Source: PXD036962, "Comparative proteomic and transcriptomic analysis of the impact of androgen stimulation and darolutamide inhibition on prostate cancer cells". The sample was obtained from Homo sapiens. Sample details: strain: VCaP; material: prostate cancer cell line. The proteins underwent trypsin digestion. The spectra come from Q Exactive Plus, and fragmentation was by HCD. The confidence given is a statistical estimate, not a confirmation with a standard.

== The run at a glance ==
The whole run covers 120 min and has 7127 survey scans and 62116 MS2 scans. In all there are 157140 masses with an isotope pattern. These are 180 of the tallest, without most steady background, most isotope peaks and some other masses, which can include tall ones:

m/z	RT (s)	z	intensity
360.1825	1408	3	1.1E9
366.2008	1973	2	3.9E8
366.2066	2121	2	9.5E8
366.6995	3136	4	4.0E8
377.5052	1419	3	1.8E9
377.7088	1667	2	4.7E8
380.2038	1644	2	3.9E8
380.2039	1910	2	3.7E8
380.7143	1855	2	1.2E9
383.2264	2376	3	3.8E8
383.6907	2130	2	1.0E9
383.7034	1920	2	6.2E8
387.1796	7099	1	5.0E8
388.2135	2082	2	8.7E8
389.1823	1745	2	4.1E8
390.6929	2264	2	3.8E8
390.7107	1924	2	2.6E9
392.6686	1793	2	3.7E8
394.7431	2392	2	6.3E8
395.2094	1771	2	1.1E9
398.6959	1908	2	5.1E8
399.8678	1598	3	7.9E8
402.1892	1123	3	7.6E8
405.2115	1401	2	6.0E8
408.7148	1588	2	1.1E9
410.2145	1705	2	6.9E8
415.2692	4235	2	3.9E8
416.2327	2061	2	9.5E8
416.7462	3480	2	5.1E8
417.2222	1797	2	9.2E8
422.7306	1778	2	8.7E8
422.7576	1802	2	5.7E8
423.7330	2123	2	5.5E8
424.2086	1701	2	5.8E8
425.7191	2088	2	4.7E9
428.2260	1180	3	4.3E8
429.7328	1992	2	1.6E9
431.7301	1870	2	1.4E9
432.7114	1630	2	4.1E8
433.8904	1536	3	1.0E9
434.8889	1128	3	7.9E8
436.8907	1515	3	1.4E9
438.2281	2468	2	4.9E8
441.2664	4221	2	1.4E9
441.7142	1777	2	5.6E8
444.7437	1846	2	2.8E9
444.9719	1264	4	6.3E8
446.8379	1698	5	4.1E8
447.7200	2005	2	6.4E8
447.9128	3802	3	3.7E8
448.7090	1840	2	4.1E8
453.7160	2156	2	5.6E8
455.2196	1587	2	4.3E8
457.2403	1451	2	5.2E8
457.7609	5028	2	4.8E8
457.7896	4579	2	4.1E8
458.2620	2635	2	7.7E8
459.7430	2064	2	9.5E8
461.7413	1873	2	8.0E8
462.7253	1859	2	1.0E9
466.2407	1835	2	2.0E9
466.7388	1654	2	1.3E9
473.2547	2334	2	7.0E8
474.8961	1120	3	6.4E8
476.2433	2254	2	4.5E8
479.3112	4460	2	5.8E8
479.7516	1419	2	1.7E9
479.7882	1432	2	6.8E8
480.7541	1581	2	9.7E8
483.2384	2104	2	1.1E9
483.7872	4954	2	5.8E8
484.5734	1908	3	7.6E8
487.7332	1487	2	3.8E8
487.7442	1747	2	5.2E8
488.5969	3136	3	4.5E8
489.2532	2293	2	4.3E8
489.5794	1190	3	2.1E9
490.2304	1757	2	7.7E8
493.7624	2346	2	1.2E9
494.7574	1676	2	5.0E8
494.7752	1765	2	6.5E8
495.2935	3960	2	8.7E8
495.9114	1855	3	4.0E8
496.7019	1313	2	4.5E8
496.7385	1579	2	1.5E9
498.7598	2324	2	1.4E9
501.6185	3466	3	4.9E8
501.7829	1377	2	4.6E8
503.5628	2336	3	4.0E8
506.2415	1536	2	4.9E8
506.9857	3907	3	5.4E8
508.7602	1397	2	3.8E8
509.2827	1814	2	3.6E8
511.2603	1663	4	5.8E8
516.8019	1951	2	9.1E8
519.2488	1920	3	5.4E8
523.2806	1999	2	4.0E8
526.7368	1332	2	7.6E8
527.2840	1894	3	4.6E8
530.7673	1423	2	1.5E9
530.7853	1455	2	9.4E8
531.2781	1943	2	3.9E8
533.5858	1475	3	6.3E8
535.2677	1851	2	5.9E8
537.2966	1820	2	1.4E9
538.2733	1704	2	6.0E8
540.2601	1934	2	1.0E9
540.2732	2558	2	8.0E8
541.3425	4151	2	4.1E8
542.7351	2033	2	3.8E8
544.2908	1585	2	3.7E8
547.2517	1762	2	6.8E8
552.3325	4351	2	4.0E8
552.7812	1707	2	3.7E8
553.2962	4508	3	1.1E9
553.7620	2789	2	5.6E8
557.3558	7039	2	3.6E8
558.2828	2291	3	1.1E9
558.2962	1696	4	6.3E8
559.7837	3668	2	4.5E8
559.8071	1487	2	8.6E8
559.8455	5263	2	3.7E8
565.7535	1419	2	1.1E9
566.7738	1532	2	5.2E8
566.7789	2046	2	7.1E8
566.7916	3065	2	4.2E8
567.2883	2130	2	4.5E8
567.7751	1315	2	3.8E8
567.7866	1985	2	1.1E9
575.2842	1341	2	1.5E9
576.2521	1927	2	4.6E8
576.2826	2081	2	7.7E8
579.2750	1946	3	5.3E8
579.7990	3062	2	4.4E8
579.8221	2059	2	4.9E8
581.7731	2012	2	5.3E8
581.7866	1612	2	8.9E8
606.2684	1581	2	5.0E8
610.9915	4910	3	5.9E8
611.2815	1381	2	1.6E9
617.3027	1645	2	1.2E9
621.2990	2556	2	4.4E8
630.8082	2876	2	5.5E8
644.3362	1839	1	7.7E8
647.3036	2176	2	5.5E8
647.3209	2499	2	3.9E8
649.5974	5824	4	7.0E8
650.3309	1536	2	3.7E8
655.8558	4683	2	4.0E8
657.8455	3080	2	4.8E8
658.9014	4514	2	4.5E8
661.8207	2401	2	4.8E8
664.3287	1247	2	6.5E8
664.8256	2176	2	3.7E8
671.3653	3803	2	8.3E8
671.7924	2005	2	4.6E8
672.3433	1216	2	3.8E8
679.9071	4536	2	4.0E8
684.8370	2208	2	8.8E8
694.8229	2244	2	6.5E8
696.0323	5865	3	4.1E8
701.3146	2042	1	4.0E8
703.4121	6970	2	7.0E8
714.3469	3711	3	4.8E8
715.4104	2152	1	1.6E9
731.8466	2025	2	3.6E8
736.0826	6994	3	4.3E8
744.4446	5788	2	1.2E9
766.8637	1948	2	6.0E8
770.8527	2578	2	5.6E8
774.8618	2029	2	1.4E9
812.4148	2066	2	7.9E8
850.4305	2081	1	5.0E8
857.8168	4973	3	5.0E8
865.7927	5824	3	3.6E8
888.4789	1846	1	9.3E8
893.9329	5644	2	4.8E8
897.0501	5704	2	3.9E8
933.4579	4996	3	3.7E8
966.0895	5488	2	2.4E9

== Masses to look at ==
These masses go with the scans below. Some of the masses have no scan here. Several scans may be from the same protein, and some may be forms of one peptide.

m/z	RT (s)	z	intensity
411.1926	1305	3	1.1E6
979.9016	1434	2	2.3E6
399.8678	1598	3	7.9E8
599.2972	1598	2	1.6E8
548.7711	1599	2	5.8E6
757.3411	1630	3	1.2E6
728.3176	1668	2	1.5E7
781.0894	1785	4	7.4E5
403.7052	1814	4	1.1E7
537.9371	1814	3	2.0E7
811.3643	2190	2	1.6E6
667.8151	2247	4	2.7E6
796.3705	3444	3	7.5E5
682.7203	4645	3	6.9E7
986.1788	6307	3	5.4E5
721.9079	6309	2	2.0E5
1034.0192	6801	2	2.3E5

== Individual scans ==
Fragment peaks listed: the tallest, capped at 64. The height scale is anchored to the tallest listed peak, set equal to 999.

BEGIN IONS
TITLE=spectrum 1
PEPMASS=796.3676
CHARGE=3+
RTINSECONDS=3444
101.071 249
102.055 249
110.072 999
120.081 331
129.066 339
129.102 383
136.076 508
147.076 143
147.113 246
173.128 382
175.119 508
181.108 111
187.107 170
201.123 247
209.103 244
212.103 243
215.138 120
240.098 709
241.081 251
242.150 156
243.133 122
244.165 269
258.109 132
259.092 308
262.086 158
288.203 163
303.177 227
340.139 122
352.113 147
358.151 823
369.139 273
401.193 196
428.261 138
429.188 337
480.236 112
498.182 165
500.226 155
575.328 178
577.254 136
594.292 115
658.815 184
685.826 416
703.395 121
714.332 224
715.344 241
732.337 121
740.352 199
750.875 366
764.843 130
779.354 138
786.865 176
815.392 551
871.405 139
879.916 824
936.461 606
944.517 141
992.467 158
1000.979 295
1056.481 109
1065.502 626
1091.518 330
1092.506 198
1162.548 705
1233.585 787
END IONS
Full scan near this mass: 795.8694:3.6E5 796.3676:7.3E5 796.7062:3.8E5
What each peak is: 175.119 -> y1, 303.177 -> y2, 480.236 -> y7²⁺, 594.292 -> y9²⁺, 658.815 -> y10²⁺, 750.875 -> y12²⁺, 815.392 -> y13²⁺, 879.916 -> y14²⁺, 936.461 -> y15²⁺, 1000.979 -> y16²⁺, 1065.502 -> y17²⁺, 258.109 -> b2, 871.405 -> y14-NH3²⁺, 992.467 -> y16-NH3²⁺, 240.098 -> b2-H2O, 241.081 -> b2-NH3, 369.139 -> b3-H2O, 498.182 -> b4-H2O, 102.055 -> a1, 101.071 -> immonium Q
Candidates:
1) EQEELEEALEVERQENEQR - high
Source protein: CDK-activating kinase assembly factor MAT1 (MNAT1, P51948)

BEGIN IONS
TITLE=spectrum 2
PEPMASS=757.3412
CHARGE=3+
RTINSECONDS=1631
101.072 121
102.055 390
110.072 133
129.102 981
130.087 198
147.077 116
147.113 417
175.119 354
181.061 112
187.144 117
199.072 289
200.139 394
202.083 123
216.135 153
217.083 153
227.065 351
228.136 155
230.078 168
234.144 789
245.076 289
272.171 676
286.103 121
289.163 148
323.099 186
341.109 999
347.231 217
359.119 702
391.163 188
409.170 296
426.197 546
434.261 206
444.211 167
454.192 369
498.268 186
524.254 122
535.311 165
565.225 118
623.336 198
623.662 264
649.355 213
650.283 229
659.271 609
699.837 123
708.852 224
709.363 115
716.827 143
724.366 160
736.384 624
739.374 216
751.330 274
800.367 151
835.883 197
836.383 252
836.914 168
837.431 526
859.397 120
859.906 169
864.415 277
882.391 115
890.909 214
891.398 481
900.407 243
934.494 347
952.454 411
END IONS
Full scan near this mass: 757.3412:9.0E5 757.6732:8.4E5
What each peak is: 147.113 -> y1, 234.144 -> y2, 347.231 -> y3, 434.261 -> y4, 535.311 -> y5, 649.355 -> y6, 736.384 -> y7, 837.431 -> y8, 952.454 -> y9, 800.367 -> y14²⁺, 835.883 -> y15²⁺, 245.076 -> b2, 359.119 -> b3, 129.102 -> y1-H2O, 130.087 -> y1-NH3, 216.135 -> y2-H2O, 890.909 -> y16-H2O²⁺, 891.398 -> y16-NH3²⁺, 227.065 -> b2-H2O, 341.109 -> b3-H2O, 454.192 -> b4-H2O, 102.055 -> a1, 217.083 -> a2, 751.330 -> parent-H2O³⁺, 200.139 -> internal AK, 202.083 -> internal SN, 228.136 -> internal NI, 230.078 -> internal DN, 101.072 -> immonium Q, 836.383 -> y15²⁺ M+1
Candidates:
1) EDNIQAKEENM(ox)DTSNTSISK - high
Source protein: La-related protein 7 (LARP7, Q4G0J3)

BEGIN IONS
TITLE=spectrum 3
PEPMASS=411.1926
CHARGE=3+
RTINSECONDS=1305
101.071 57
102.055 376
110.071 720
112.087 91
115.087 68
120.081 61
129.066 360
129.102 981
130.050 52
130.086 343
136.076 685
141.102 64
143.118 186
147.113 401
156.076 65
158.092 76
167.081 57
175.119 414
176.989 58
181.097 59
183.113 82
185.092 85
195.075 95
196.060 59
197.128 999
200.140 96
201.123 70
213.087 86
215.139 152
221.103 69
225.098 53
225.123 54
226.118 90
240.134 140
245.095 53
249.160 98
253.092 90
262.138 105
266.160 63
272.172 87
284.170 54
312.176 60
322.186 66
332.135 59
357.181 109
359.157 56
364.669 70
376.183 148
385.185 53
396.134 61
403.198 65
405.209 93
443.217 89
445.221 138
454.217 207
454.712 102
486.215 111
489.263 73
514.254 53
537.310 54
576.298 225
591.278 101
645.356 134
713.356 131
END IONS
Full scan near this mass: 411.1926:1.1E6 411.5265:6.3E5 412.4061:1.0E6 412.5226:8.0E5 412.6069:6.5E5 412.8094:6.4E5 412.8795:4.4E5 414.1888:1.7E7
What each peak is: 147.113 -> y1, 262.138 -> y2, 376.183 -> y3, 489.263 -> y4, 576.298 -> y5, 713.356 -> y6, 357.181 -> y6²⁺, 129.102 -> y1-H2O, 130.086 -> y1-NH3, 359.157 -> y3-NH3, 486.215 -> y8-H2O²⁺, 225.123 -> b2-H2O, 102.055 -> a1, 215.139 -> a2, 110.071 -> immonium H
Candidates:
1) EIEM(ox)HSINDK - high
Source protein: 3-ketodihydrosphingosine reductase (KDSR, Q06136)

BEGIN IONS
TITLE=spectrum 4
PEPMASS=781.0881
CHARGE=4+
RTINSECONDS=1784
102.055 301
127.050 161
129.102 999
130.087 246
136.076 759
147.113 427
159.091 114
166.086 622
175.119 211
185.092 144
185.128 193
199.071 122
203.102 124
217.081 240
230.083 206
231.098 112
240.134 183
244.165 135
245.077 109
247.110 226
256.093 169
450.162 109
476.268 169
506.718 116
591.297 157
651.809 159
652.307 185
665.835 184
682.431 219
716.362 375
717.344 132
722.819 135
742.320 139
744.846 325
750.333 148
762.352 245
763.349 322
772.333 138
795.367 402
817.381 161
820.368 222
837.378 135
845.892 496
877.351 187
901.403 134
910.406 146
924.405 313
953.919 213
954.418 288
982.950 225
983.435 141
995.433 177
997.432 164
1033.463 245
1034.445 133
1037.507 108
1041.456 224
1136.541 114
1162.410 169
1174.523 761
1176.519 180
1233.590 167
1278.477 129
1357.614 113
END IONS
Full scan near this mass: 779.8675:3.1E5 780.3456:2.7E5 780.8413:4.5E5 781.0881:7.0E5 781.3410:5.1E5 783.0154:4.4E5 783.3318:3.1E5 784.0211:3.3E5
What each peak is: 147.113 -> y1, 476.268 -> y4, 591.297 -> y5, 820.368 -> y7, 1174.523 -> y10, 651.809 -> y11²⁺, 744.846 -> y13²⁺, 795.367 -> y14²⁺, 845.892 -> y15²⁺, 910.406 -> y16²⁺, 953.919 -> y17²⁺, 997.432 -> y18²⁺, 247.110 -> b2, 877.351 -> b7, 129.102 -> y1-H2O, 130.087 -> y1-NH3, 837.378 -> y15-NH3²⁺, 901.403 -> y16-H2O²⁺, 102.055 -> immonium E, 136.076 -> immonium Y, 652.307 -> y11²⁺ M+1, 954.418 -> y17²⁺ M+1
Candidates:
1) VM(ox)EEKDEYSSSETTGEKPEQNDDDTIK with an M+1 precursor - high
Source protein: Biorientation of chromosomes in cell division protein 1-like 1 (BOD1L1, Q8NFC6)

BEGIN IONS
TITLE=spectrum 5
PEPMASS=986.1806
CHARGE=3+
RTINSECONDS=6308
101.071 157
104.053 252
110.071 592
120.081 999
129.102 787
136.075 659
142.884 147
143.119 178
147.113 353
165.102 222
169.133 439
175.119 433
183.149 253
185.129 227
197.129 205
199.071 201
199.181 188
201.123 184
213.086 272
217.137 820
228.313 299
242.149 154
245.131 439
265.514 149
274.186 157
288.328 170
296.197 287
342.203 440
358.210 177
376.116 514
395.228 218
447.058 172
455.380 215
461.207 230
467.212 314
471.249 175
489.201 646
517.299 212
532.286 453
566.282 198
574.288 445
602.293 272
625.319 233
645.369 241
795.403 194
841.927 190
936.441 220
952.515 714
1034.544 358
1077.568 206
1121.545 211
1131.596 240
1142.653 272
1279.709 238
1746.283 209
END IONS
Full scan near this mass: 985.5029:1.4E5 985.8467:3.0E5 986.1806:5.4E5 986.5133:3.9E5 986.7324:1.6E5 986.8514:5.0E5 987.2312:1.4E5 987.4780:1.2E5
What each peak is: 147.113 -> y1, 395.228 -> y3, 532.286 -> y4, 645.369 -> y5, 1142.653 -> y10, 1279.709 -> y11, 952.515 -> y17²⁺, 1077.568 -> y19²⁺, 245.131 -> b2, 489.201 -> b4, 129.102 -> y1-H2O, 217.137 -> a2, 461.207 -> a4, 185.129 -> internal LA, 201.123 -> internal LS, 213.086 -> internal PD, 342.203 -> internal DLL, 376.116 -> internal MED, 625.319 -> internal PDLAEV, 104.053 -> immonium M, 110.071 -> immonium H, 120.081 -> immonium F, 136.075 -> immonium Y
Candidates:
1) IMEDLLSSYPDLAEVHALEALIHFTK with an M+1 precursor - fairly high
Source protein: Superkiller complex protein 3 (SKIC3, Q6PGP7)

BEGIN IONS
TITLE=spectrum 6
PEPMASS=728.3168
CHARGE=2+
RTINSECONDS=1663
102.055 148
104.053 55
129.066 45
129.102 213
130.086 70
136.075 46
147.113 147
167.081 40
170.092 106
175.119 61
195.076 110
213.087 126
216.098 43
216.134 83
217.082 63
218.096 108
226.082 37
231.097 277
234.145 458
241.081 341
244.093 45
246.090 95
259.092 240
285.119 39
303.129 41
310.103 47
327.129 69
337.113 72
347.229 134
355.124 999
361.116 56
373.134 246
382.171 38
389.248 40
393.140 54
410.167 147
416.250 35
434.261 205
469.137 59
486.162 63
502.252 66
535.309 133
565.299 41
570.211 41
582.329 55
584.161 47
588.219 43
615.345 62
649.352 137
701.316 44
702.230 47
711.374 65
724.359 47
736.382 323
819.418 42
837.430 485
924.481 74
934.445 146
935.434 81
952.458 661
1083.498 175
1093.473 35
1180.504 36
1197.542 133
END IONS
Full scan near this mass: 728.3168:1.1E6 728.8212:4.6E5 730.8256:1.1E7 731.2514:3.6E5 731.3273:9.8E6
Against scan 2, this peptide measures about 814.38 Da lighter. The peaks in common include that scan's y2, y3, y4, y5, y6, y7, y8 and y9.
What each peak is: 147.113 -> y1, 234.145 -> y2, 347.229 -> y3, 434.261 -> y4, 535.309 -> y5, 649.352 -> y6, 736.382 -> y7, 837.430 -> y8, 952.458 -> y9, 1083.498 -> y10, 1197.542 -> y11, 259.092 -> b2, 373.134 -> b3, 129.102 -> y1-H2O, 130.086 -> y1-NH3, 216.134 -> y2-H2O, 416.250 -> y4-H2O, 819.418 -> y8-H2O, 934.445 -> y9-H2O, 935.434 -> y9-NH3, 1180.504 -> y11-NH3, 241.081 -> b2-H2O, 355.124 -> b3-H2O, 486.162 -> b4-H2O, 102.055 -> a1, 231.097 -> a2, 216.098 -> internal NT, 217.082 -> internal DT, 218.096 -> internal NM-CO, 226.082 -> internal EN-H2O, 244.093 -> internal EN, 246.090 -> internal NM, 285.119 -> internal TSN-H2O, 303.129 -> internal TSN, 361.116 -> internal NMD, 104.053 -> immonium M
Candidates:
1) EENMDTSNTSISK - high
Source protein: La-related protein 7 (LARP7, Q4G0J3)

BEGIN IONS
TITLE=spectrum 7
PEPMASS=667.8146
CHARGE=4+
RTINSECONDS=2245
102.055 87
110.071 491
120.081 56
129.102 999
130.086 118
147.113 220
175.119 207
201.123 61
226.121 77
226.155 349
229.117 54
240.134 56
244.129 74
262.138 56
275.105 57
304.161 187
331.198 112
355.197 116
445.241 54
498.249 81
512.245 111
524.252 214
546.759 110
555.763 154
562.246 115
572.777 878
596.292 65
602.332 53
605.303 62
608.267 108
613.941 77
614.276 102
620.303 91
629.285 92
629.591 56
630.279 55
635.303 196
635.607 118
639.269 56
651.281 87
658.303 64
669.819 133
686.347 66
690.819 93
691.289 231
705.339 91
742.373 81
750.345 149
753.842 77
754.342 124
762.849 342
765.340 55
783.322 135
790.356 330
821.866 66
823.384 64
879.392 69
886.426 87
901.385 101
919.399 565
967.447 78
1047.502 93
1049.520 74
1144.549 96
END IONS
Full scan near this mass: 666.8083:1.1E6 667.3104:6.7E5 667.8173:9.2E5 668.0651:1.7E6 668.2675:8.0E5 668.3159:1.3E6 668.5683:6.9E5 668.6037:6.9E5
What each peak is: 175.119 -> y1, 304.161 -> y2, 562.246 -> y4, 691.289 -> y5, 790.356 -> y6, 919.399 -> y7, 1047.502 -> y8, 524.252 -> y8²⁺, 1144.549 -> y9, 572.777 -> y9²⁺, 823.384 -> y14²⁺, 244.129 -> b2, 629.285 -> b6, 742.373 -> b7, 886.426 -> b9, 512.245 -> b10²⁺, 555.763 -> b11²⁺, 605.303 -> b12²⁺, 669.819 -> b13²⁺, 705.339 -> b14²⁺, 762.849 -> b15²⁺, 901.385 -> y7-H2O, 226.121 -> b2-H2O, 546.759 -> b11-H2O²⁺, 596.292 -> b12-H2O²⁺, 753.842 -> b15-H2O²⁺, 754.342 -> b15-NH3²⁺, 201.123 -> internal IS, 226.155 -> internal PK, 229.117 -> internal VE, 355.197 -> internal PKE, 102.055 -> immonium E, 110.071 -> immonium H
Candidates:
1) KDNAEAISGHSVEADPKEVEEEER - high
Source protein: Biorientation of chromosomes in cell division protein 1-like 1 (BOD1L1, Q8NFC6)

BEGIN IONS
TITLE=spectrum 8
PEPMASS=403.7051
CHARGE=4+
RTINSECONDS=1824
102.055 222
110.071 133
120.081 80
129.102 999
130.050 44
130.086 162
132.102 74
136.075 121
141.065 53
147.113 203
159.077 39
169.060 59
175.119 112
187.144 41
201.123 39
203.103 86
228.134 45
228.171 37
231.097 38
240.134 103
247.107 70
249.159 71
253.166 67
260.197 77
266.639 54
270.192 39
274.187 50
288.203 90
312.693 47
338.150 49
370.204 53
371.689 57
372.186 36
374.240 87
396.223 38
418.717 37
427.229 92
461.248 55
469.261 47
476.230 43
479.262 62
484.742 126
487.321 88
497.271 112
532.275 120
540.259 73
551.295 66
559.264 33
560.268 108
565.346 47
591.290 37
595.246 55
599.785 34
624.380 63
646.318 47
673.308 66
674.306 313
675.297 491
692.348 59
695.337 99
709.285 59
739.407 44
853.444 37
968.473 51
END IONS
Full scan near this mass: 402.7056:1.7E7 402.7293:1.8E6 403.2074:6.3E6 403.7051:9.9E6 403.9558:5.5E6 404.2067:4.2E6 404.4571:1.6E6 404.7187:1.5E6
What each peak is: 147.113 -> y1, 260.197 -> y2, 374.240 -> y3, 487.321 -> y4, 624.380 -> y5, 312.693 -> y5²⁺, 739.407 -> y6, 370.204 -> y6²⁺, 853.444 -> y7, 427.229 -> y7²⁺, 968.473 -> y8, 484.742 -> y8²⁺, 599.785 -> y10²⁺, 129.102 -> y1-H2O, 130.086 -> y1-NH3, 418.717 -> y7-NH3²⁺, 476.230 -> y8-NH3²⁺, 540.259 -> y9-H2O²⁺, 169.060 -> b2-H2O, 396.223 -> b4-H2O, 497.271 -> b5-H2O, 102.055 -> a1, 159.077 -> a2, 110.071 -> immonium H
Candidates:
1) EGVKTEN(deam)NDHINLK - fairly high
Source protein: Small ubiquitin-related modifier 2 (SUMO2, P61956)

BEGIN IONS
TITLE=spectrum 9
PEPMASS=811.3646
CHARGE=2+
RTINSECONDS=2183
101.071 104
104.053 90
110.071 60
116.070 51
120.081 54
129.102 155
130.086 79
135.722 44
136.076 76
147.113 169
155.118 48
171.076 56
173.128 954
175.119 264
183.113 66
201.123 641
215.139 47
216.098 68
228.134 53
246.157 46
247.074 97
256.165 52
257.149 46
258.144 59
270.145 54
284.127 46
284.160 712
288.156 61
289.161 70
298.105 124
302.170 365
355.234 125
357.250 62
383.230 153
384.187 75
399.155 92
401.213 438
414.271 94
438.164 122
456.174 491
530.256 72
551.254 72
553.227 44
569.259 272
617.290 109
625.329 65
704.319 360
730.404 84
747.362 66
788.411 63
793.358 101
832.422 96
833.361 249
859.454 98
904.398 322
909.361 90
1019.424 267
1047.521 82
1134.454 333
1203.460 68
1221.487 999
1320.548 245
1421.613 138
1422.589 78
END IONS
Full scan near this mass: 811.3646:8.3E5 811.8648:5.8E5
What each peak is: 175.119 -> y1, 401.213 -> y3, 530.256 -> y4, 617.290 -> y5, 704.319 -> y6, 833.361 -> y7, 904.398 -> y8, 1019.424 -> y9, 1134.454 -> y10, 1221.487 -> y11, 1320.548 -> y12, 1421.613 -> y13, 201.123 -> b2, 302.170 -> b3, 384.187 -> y3-NH3, 183.113 -> b2-H2O, 284.160 -> b3-H2O, 383.230 -> b4-H2O, 173.128 -> a2, 215.139 -> internal LT, 270.145 -> internal TVS-H2O, 288.156 -> internal TVS
Candidates:
1) SLTVSDDAESSEPER - high
Source protein: Biorientation of chromosomes in cell division protein 1-like 1 (BOD1L1, Q8NFC6)

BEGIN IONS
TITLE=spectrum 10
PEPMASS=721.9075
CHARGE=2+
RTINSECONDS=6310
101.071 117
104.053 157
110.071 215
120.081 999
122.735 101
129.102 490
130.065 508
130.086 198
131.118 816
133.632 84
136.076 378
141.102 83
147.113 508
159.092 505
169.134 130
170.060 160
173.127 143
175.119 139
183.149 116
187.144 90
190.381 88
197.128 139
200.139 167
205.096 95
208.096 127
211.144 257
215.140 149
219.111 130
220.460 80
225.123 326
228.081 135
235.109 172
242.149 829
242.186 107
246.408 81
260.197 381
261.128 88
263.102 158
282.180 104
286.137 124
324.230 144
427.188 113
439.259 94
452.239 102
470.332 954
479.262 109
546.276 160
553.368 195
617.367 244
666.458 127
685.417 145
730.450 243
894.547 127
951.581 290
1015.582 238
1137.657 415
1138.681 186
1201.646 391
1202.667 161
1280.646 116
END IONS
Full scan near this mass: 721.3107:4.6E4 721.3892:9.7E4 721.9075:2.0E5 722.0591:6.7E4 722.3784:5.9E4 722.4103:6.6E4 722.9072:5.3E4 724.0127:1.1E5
What each peak is: 147.113 -> y1, 260.197 -> y2, 470.332 -> y4, 617.367 -> y5, 730.450 -> y6, 1015.582 -> y9, 242.149 -> b2, 129.102 -> y1-H2O, 130.086 -> y1-NH3, 242.186 -> y2-H2O, 553.368 -> y5-CH4SO, 951.581 -> y9-CH4SO, 1137.657 -> y10-CH4SO, 225.123 -> b2-NH3, 286.137 -> internal GDI, 101.071 -> immonium Q, 104.053 -> immonium M, 159.092 -> immonium W
Candidates:
1) LQWGDILM(ox)PLLK - high
Source protein: Glucoside xylosyltransferase 1 (GXYLT1, Q4G148)

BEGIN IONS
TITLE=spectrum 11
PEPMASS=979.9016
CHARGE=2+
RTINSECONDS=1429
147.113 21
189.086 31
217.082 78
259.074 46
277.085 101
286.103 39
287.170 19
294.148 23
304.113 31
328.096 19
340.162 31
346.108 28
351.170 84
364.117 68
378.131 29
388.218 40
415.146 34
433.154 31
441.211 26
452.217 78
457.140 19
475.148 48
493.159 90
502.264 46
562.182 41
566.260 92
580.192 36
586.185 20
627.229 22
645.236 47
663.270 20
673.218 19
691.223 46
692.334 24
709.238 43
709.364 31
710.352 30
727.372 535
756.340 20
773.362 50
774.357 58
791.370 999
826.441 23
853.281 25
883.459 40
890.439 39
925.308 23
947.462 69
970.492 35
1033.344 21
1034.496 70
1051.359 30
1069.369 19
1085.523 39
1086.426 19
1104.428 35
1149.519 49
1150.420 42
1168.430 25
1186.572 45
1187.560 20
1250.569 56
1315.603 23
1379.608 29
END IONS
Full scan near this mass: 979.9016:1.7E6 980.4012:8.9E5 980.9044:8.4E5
What each peak is: 147.113 -> y1, 294.148 -> y2, 351.170 -> y3, 452.217 -> y4, 566.260 -> y5, 791.370 -> y7, 890.439 -> y8, 947.462 -> y9, 1034.496 -> y10, 1149.519 -> y11, 1250.569 -> y12, 1379.608 -> y13, 217.082 -> b2, 304.113 -> b3, 433.154 -> b4, 580.192 -> b5, 709.238 -> b6, 925.308 -> b8, 1069.369 -> b10, 1168.430 -> b11, 287.170 -> y3-CH4SO, 388.218 -> y4-CH4SO, 502.264 -> y5-CH4SO, 727.372 -> y7-CH4SO, 773.362 -> y7-H2O, 826.441 -> y8-CH4SO, 883.459 -> y9-CH4SO, 970.492 -> y10-CH4SO, 1085.523 -> y11-CH4SO, 1186.572 -> y12-CH4SO, 1315.603 -> y13-CH4SO, 286.103 -> b3-H2O, 415.146 -> b4-H2O, 562.182 -> b5-H2O, 645.236 -> b6-CH4SO, 691.223 -> b6-H2O, 1051.359 -> b10-H2O, 1104.428 -> b11-CH4SO, 1150.420 -> b11-H2O, 189.086 -> a2, 259.074 -> internal EM(ox)-H2O, 277.085 -> internal EM(ox), 340.162 -> internal PQN, 346.108 -> internal SEM(ox)-H2O, 364.117 -> internal SEM(ox), 378.131 -> internal M(ox)ET, 441.211 -> internal PQNT, 493.159 -> internal ESEM(ox)
Candidates:
1) SESEM(ox)ETDSGVPQNTGM(ox)K - high
Source protein: La-related protein 7 (LARP7, Q4G0J3)

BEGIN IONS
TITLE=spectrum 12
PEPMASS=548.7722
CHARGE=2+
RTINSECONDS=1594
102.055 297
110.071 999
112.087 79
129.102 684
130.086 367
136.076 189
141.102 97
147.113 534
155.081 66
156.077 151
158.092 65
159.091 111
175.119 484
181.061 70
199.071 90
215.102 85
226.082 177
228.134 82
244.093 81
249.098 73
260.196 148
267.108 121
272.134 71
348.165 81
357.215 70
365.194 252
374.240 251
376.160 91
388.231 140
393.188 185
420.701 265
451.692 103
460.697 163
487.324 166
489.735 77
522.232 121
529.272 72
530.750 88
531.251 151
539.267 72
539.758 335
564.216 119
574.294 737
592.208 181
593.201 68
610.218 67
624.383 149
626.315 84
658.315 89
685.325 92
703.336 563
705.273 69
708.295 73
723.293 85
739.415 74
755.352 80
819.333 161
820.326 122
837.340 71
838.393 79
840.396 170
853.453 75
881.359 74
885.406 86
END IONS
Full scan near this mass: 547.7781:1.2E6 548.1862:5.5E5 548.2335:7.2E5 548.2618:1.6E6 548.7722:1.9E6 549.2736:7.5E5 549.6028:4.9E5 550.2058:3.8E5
Compared with scan 8, this peptide measures about 515.26 Da lighter. Recurring here: scan 8's y1, y2, y3, y4, y5, y6 and y7.
What each peak is: 147.113 -> y1, 260.196 -> y2, 374.240 -> y3, 487.324 -> y4, 624.383 -> y5, 739.415 -> y6, 853.453 -> y7, 244.093 -> b2, 610.218 -> b5, 129.102 -> y1-H2O, 130.086 -> y1-NH3, 357.215 -> y3-NH3, 226.082 -> b2-H2O, 592.208 -> b5-H2O, 593.201 -> b5-NH3, 819.333 -> b7-H2O, 820.326 -> b7-NH3, 102.055 -> a1, 228.134 -> internal IN, 365.194 -> internal HIN, 110.071 -> immonium H
Candidates:
1) ENNDHINLK - high
Source protein: Small ubiquitin-related modifier 2 (SUMO2, P61956)

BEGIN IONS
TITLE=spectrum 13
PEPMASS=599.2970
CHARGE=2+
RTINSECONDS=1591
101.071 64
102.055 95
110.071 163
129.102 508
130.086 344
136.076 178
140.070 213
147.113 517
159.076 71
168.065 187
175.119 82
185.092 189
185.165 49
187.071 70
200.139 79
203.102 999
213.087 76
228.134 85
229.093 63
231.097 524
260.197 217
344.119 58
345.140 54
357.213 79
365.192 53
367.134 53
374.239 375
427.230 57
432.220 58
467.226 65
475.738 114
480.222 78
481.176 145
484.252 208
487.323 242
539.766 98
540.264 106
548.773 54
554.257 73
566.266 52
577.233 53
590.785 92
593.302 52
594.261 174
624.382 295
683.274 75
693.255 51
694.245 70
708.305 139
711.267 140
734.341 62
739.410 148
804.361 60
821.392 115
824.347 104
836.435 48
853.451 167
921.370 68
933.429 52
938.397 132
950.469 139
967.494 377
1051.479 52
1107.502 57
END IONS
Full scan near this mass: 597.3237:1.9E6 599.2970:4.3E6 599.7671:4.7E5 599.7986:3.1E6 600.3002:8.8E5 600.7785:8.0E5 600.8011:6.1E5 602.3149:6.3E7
Against scan 12, the neutral mass is about 101.05 Da heavier. The two peak together, so the shorter may have broken off the longer in the ion source. Recurring here: that scan's y1, y2, y3, y4, y5, y6 and y7. Shifted by that mass: that scan's b2 to 345.140 (b3 here), b5 to 711.267 (b6 here).
What each peak is: 147.113 -> y1, 260.197 -> y2, 374.239 -> y3, 487.323 -> y4, 624.382 -> y5, 739.410 -> y6, 853.451 -> y7, 427.230 -> y7²⁺, 967.494 -> y8, 484.252 -> y8²⁺, 548.773 -> y9²⁺, 231.097 -> b2, 345.140 -> b3, 711.267 -> b6, 824.347 -> b7, 938.397 -> b8, 1051.479 -> b9, 129.102 -> y1-H2O, 130.086 -> y1-NH3, 357.213 -> y3-NH3, 950.469 -> y8-NH3, 475.738 -> y8-NH3²⁺, 539.766 -> y9-H2O²⁺, 540.264 -> y9-NH3²⁺, 213.087 -> b2-H2O, 693.255 -> b6-H2O, 694.245 -> b6-NH3, 921.370 -> b8-NH3, 203.102 -> a2, 683.274 -> a6, 590.785 -> parent-NH3²⁺, 200.139 -> internal IN-CO, 228.134 -> internal IN, 229.093 -> internal NN, 344.119 -> internal NND, 365.192 -> internal HIN, 367.134 -> internal NDH, 480.222 -> internal NDHI, 481.176 -> internal NNDH, 102.055 -> immonium E, 110.071 -> immonium H
Candidates:
1) TENNDHINLK - high
Source protein: Small ubiquitin-related modifier 2 (SUMO2, P61956)

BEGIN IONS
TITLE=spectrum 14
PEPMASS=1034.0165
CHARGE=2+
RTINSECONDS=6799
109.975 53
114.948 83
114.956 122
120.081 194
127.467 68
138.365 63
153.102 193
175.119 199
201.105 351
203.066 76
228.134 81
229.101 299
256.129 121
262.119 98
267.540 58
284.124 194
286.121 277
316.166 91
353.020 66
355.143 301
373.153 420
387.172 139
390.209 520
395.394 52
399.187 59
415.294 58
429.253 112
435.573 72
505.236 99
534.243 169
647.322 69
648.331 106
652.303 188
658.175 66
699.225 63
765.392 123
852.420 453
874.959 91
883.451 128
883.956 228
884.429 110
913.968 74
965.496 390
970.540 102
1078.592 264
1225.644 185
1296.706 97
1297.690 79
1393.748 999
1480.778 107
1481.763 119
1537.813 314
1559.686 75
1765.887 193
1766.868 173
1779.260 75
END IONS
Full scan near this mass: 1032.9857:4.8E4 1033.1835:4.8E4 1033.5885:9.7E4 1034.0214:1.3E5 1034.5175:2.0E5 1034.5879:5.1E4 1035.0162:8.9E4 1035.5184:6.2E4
What each peak is: 175.119 -> y1, 390.209 -> y4, 505.236 -> y5, 652.303 -> y6, 765.392 -> y7, 852.420 -> y8, 965.496 -> y9, 1078.592 -> y10, 1225.644 -> y11, 1296.706 -> y12, 1393.748 -> y13, 1480.778 -> y14, 1537.813 -> y15, 1765.887 -> y17, 883.451 -> y17²⁺, 203.066 -> b2, 399.187 -> b4, 316.166 -> y3-NH3, 284.124 -> b3-H2O, 201.105 -> internal PM-CO, 229.101 -> internal PM, 256.129 -> internal SPA, 286.121 -> internal PMG, 373.153 -> internal PMGS, 429.253 -> internal PAFL, 120.081 -> immonium F, 883.956 -> y17²⁺ M+1
Candidates:
1) DSVPMGSPAFLLSLFDGGTR - high
Source protein: Isoform 2 of Bromodomain-containing protein 8 (BRD8, Q9H0E9-2)

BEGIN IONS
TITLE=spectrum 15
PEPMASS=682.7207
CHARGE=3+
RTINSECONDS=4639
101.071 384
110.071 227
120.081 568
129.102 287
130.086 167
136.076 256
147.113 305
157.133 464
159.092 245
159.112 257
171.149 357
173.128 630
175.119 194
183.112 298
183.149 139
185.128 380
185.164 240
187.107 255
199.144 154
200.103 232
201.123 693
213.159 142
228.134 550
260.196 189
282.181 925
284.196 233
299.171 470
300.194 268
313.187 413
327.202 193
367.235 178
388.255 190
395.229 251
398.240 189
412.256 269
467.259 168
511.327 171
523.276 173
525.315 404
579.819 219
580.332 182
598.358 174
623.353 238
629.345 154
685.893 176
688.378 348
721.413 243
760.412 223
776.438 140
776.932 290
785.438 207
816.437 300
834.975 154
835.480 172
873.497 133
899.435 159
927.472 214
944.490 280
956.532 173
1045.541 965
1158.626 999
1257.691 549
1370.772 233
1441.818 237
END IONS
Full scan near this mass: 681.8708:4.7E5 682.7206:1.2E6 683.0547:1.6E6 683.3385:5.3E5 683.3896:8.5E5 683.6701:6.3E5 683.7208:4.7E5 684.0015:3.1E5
What each peak is: -
Candidates: none found

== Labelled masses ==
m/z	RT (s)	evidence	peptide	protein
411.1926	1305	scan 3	EIEM(ox)HSINDK	KDSR
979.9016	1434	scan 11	SESEM(ox)ETDSGVPQNTGM(ox)K	LARP7
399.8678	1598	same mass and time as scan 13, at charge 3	TENNDHINLK	SUMO2
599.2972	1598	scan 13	TENNDHINLK	SUMO2
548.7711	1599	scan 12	ENNDHINLK	SUMO2
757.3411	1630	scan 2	EDNIQAKEENM(ox)DTSNTSISK	LARP7
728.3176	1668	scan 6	EENMDTSNTSISK	LARP7
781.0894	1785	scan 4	VM(ox)EEKDEYSSSETTGEKPEQNDDDTIK with an M+1 precursor	BOD1L1
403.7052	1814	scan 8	EGVKTEN(deam)NDHINLK	SUMO2
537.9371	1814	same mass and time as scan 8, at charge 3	EGVKTEN(deam)NDHINLK	SUMO2
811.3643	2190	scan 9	SLTVSDDAESSEPER	BOD1L1
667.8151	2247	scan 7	KDNAEAISGHSVEADPKEVEEEER	BOD1L1
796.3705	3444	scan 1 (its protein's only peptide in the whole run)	EQEELEEALEVERQENEQR	MNAT1 (rests on one peptide)
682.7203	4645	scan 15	unknown	-
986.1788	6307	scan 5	IMEDLLSSYPDLAEVHALEALIHFTK with an M+1 precursor	SKIC3
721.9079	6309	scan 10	LQWGDILM(ox)PLLK	GXYLT1
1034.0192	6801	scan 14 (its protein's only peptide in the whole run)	DSVPMGSPAFLLSLFDGGTR	BRD8 (rests on one peptide)

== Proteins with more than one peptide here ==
- Scans 2, 6 and 11: 3 peptides of La-related protein 7 (LARP7, Q4G0J3). These scans cover residues 231-250 and 411-428 of its 582 residues.
- Scans 4, 7 and 9: 3 peptides of Biorientation of chromosomes in cell division protein 1-like 1 (BOD1L1, Q8NFC6). These scans cover residues 2743-2766, 2835-2861 and 2954-2968 of its 3051 residues.
- Scans 8, 12 and 13: 3 peptides of Small ubiquitin-related modifier 2 (SUMO2, P61956). These scans cover residues 8-21 of its 95 residues.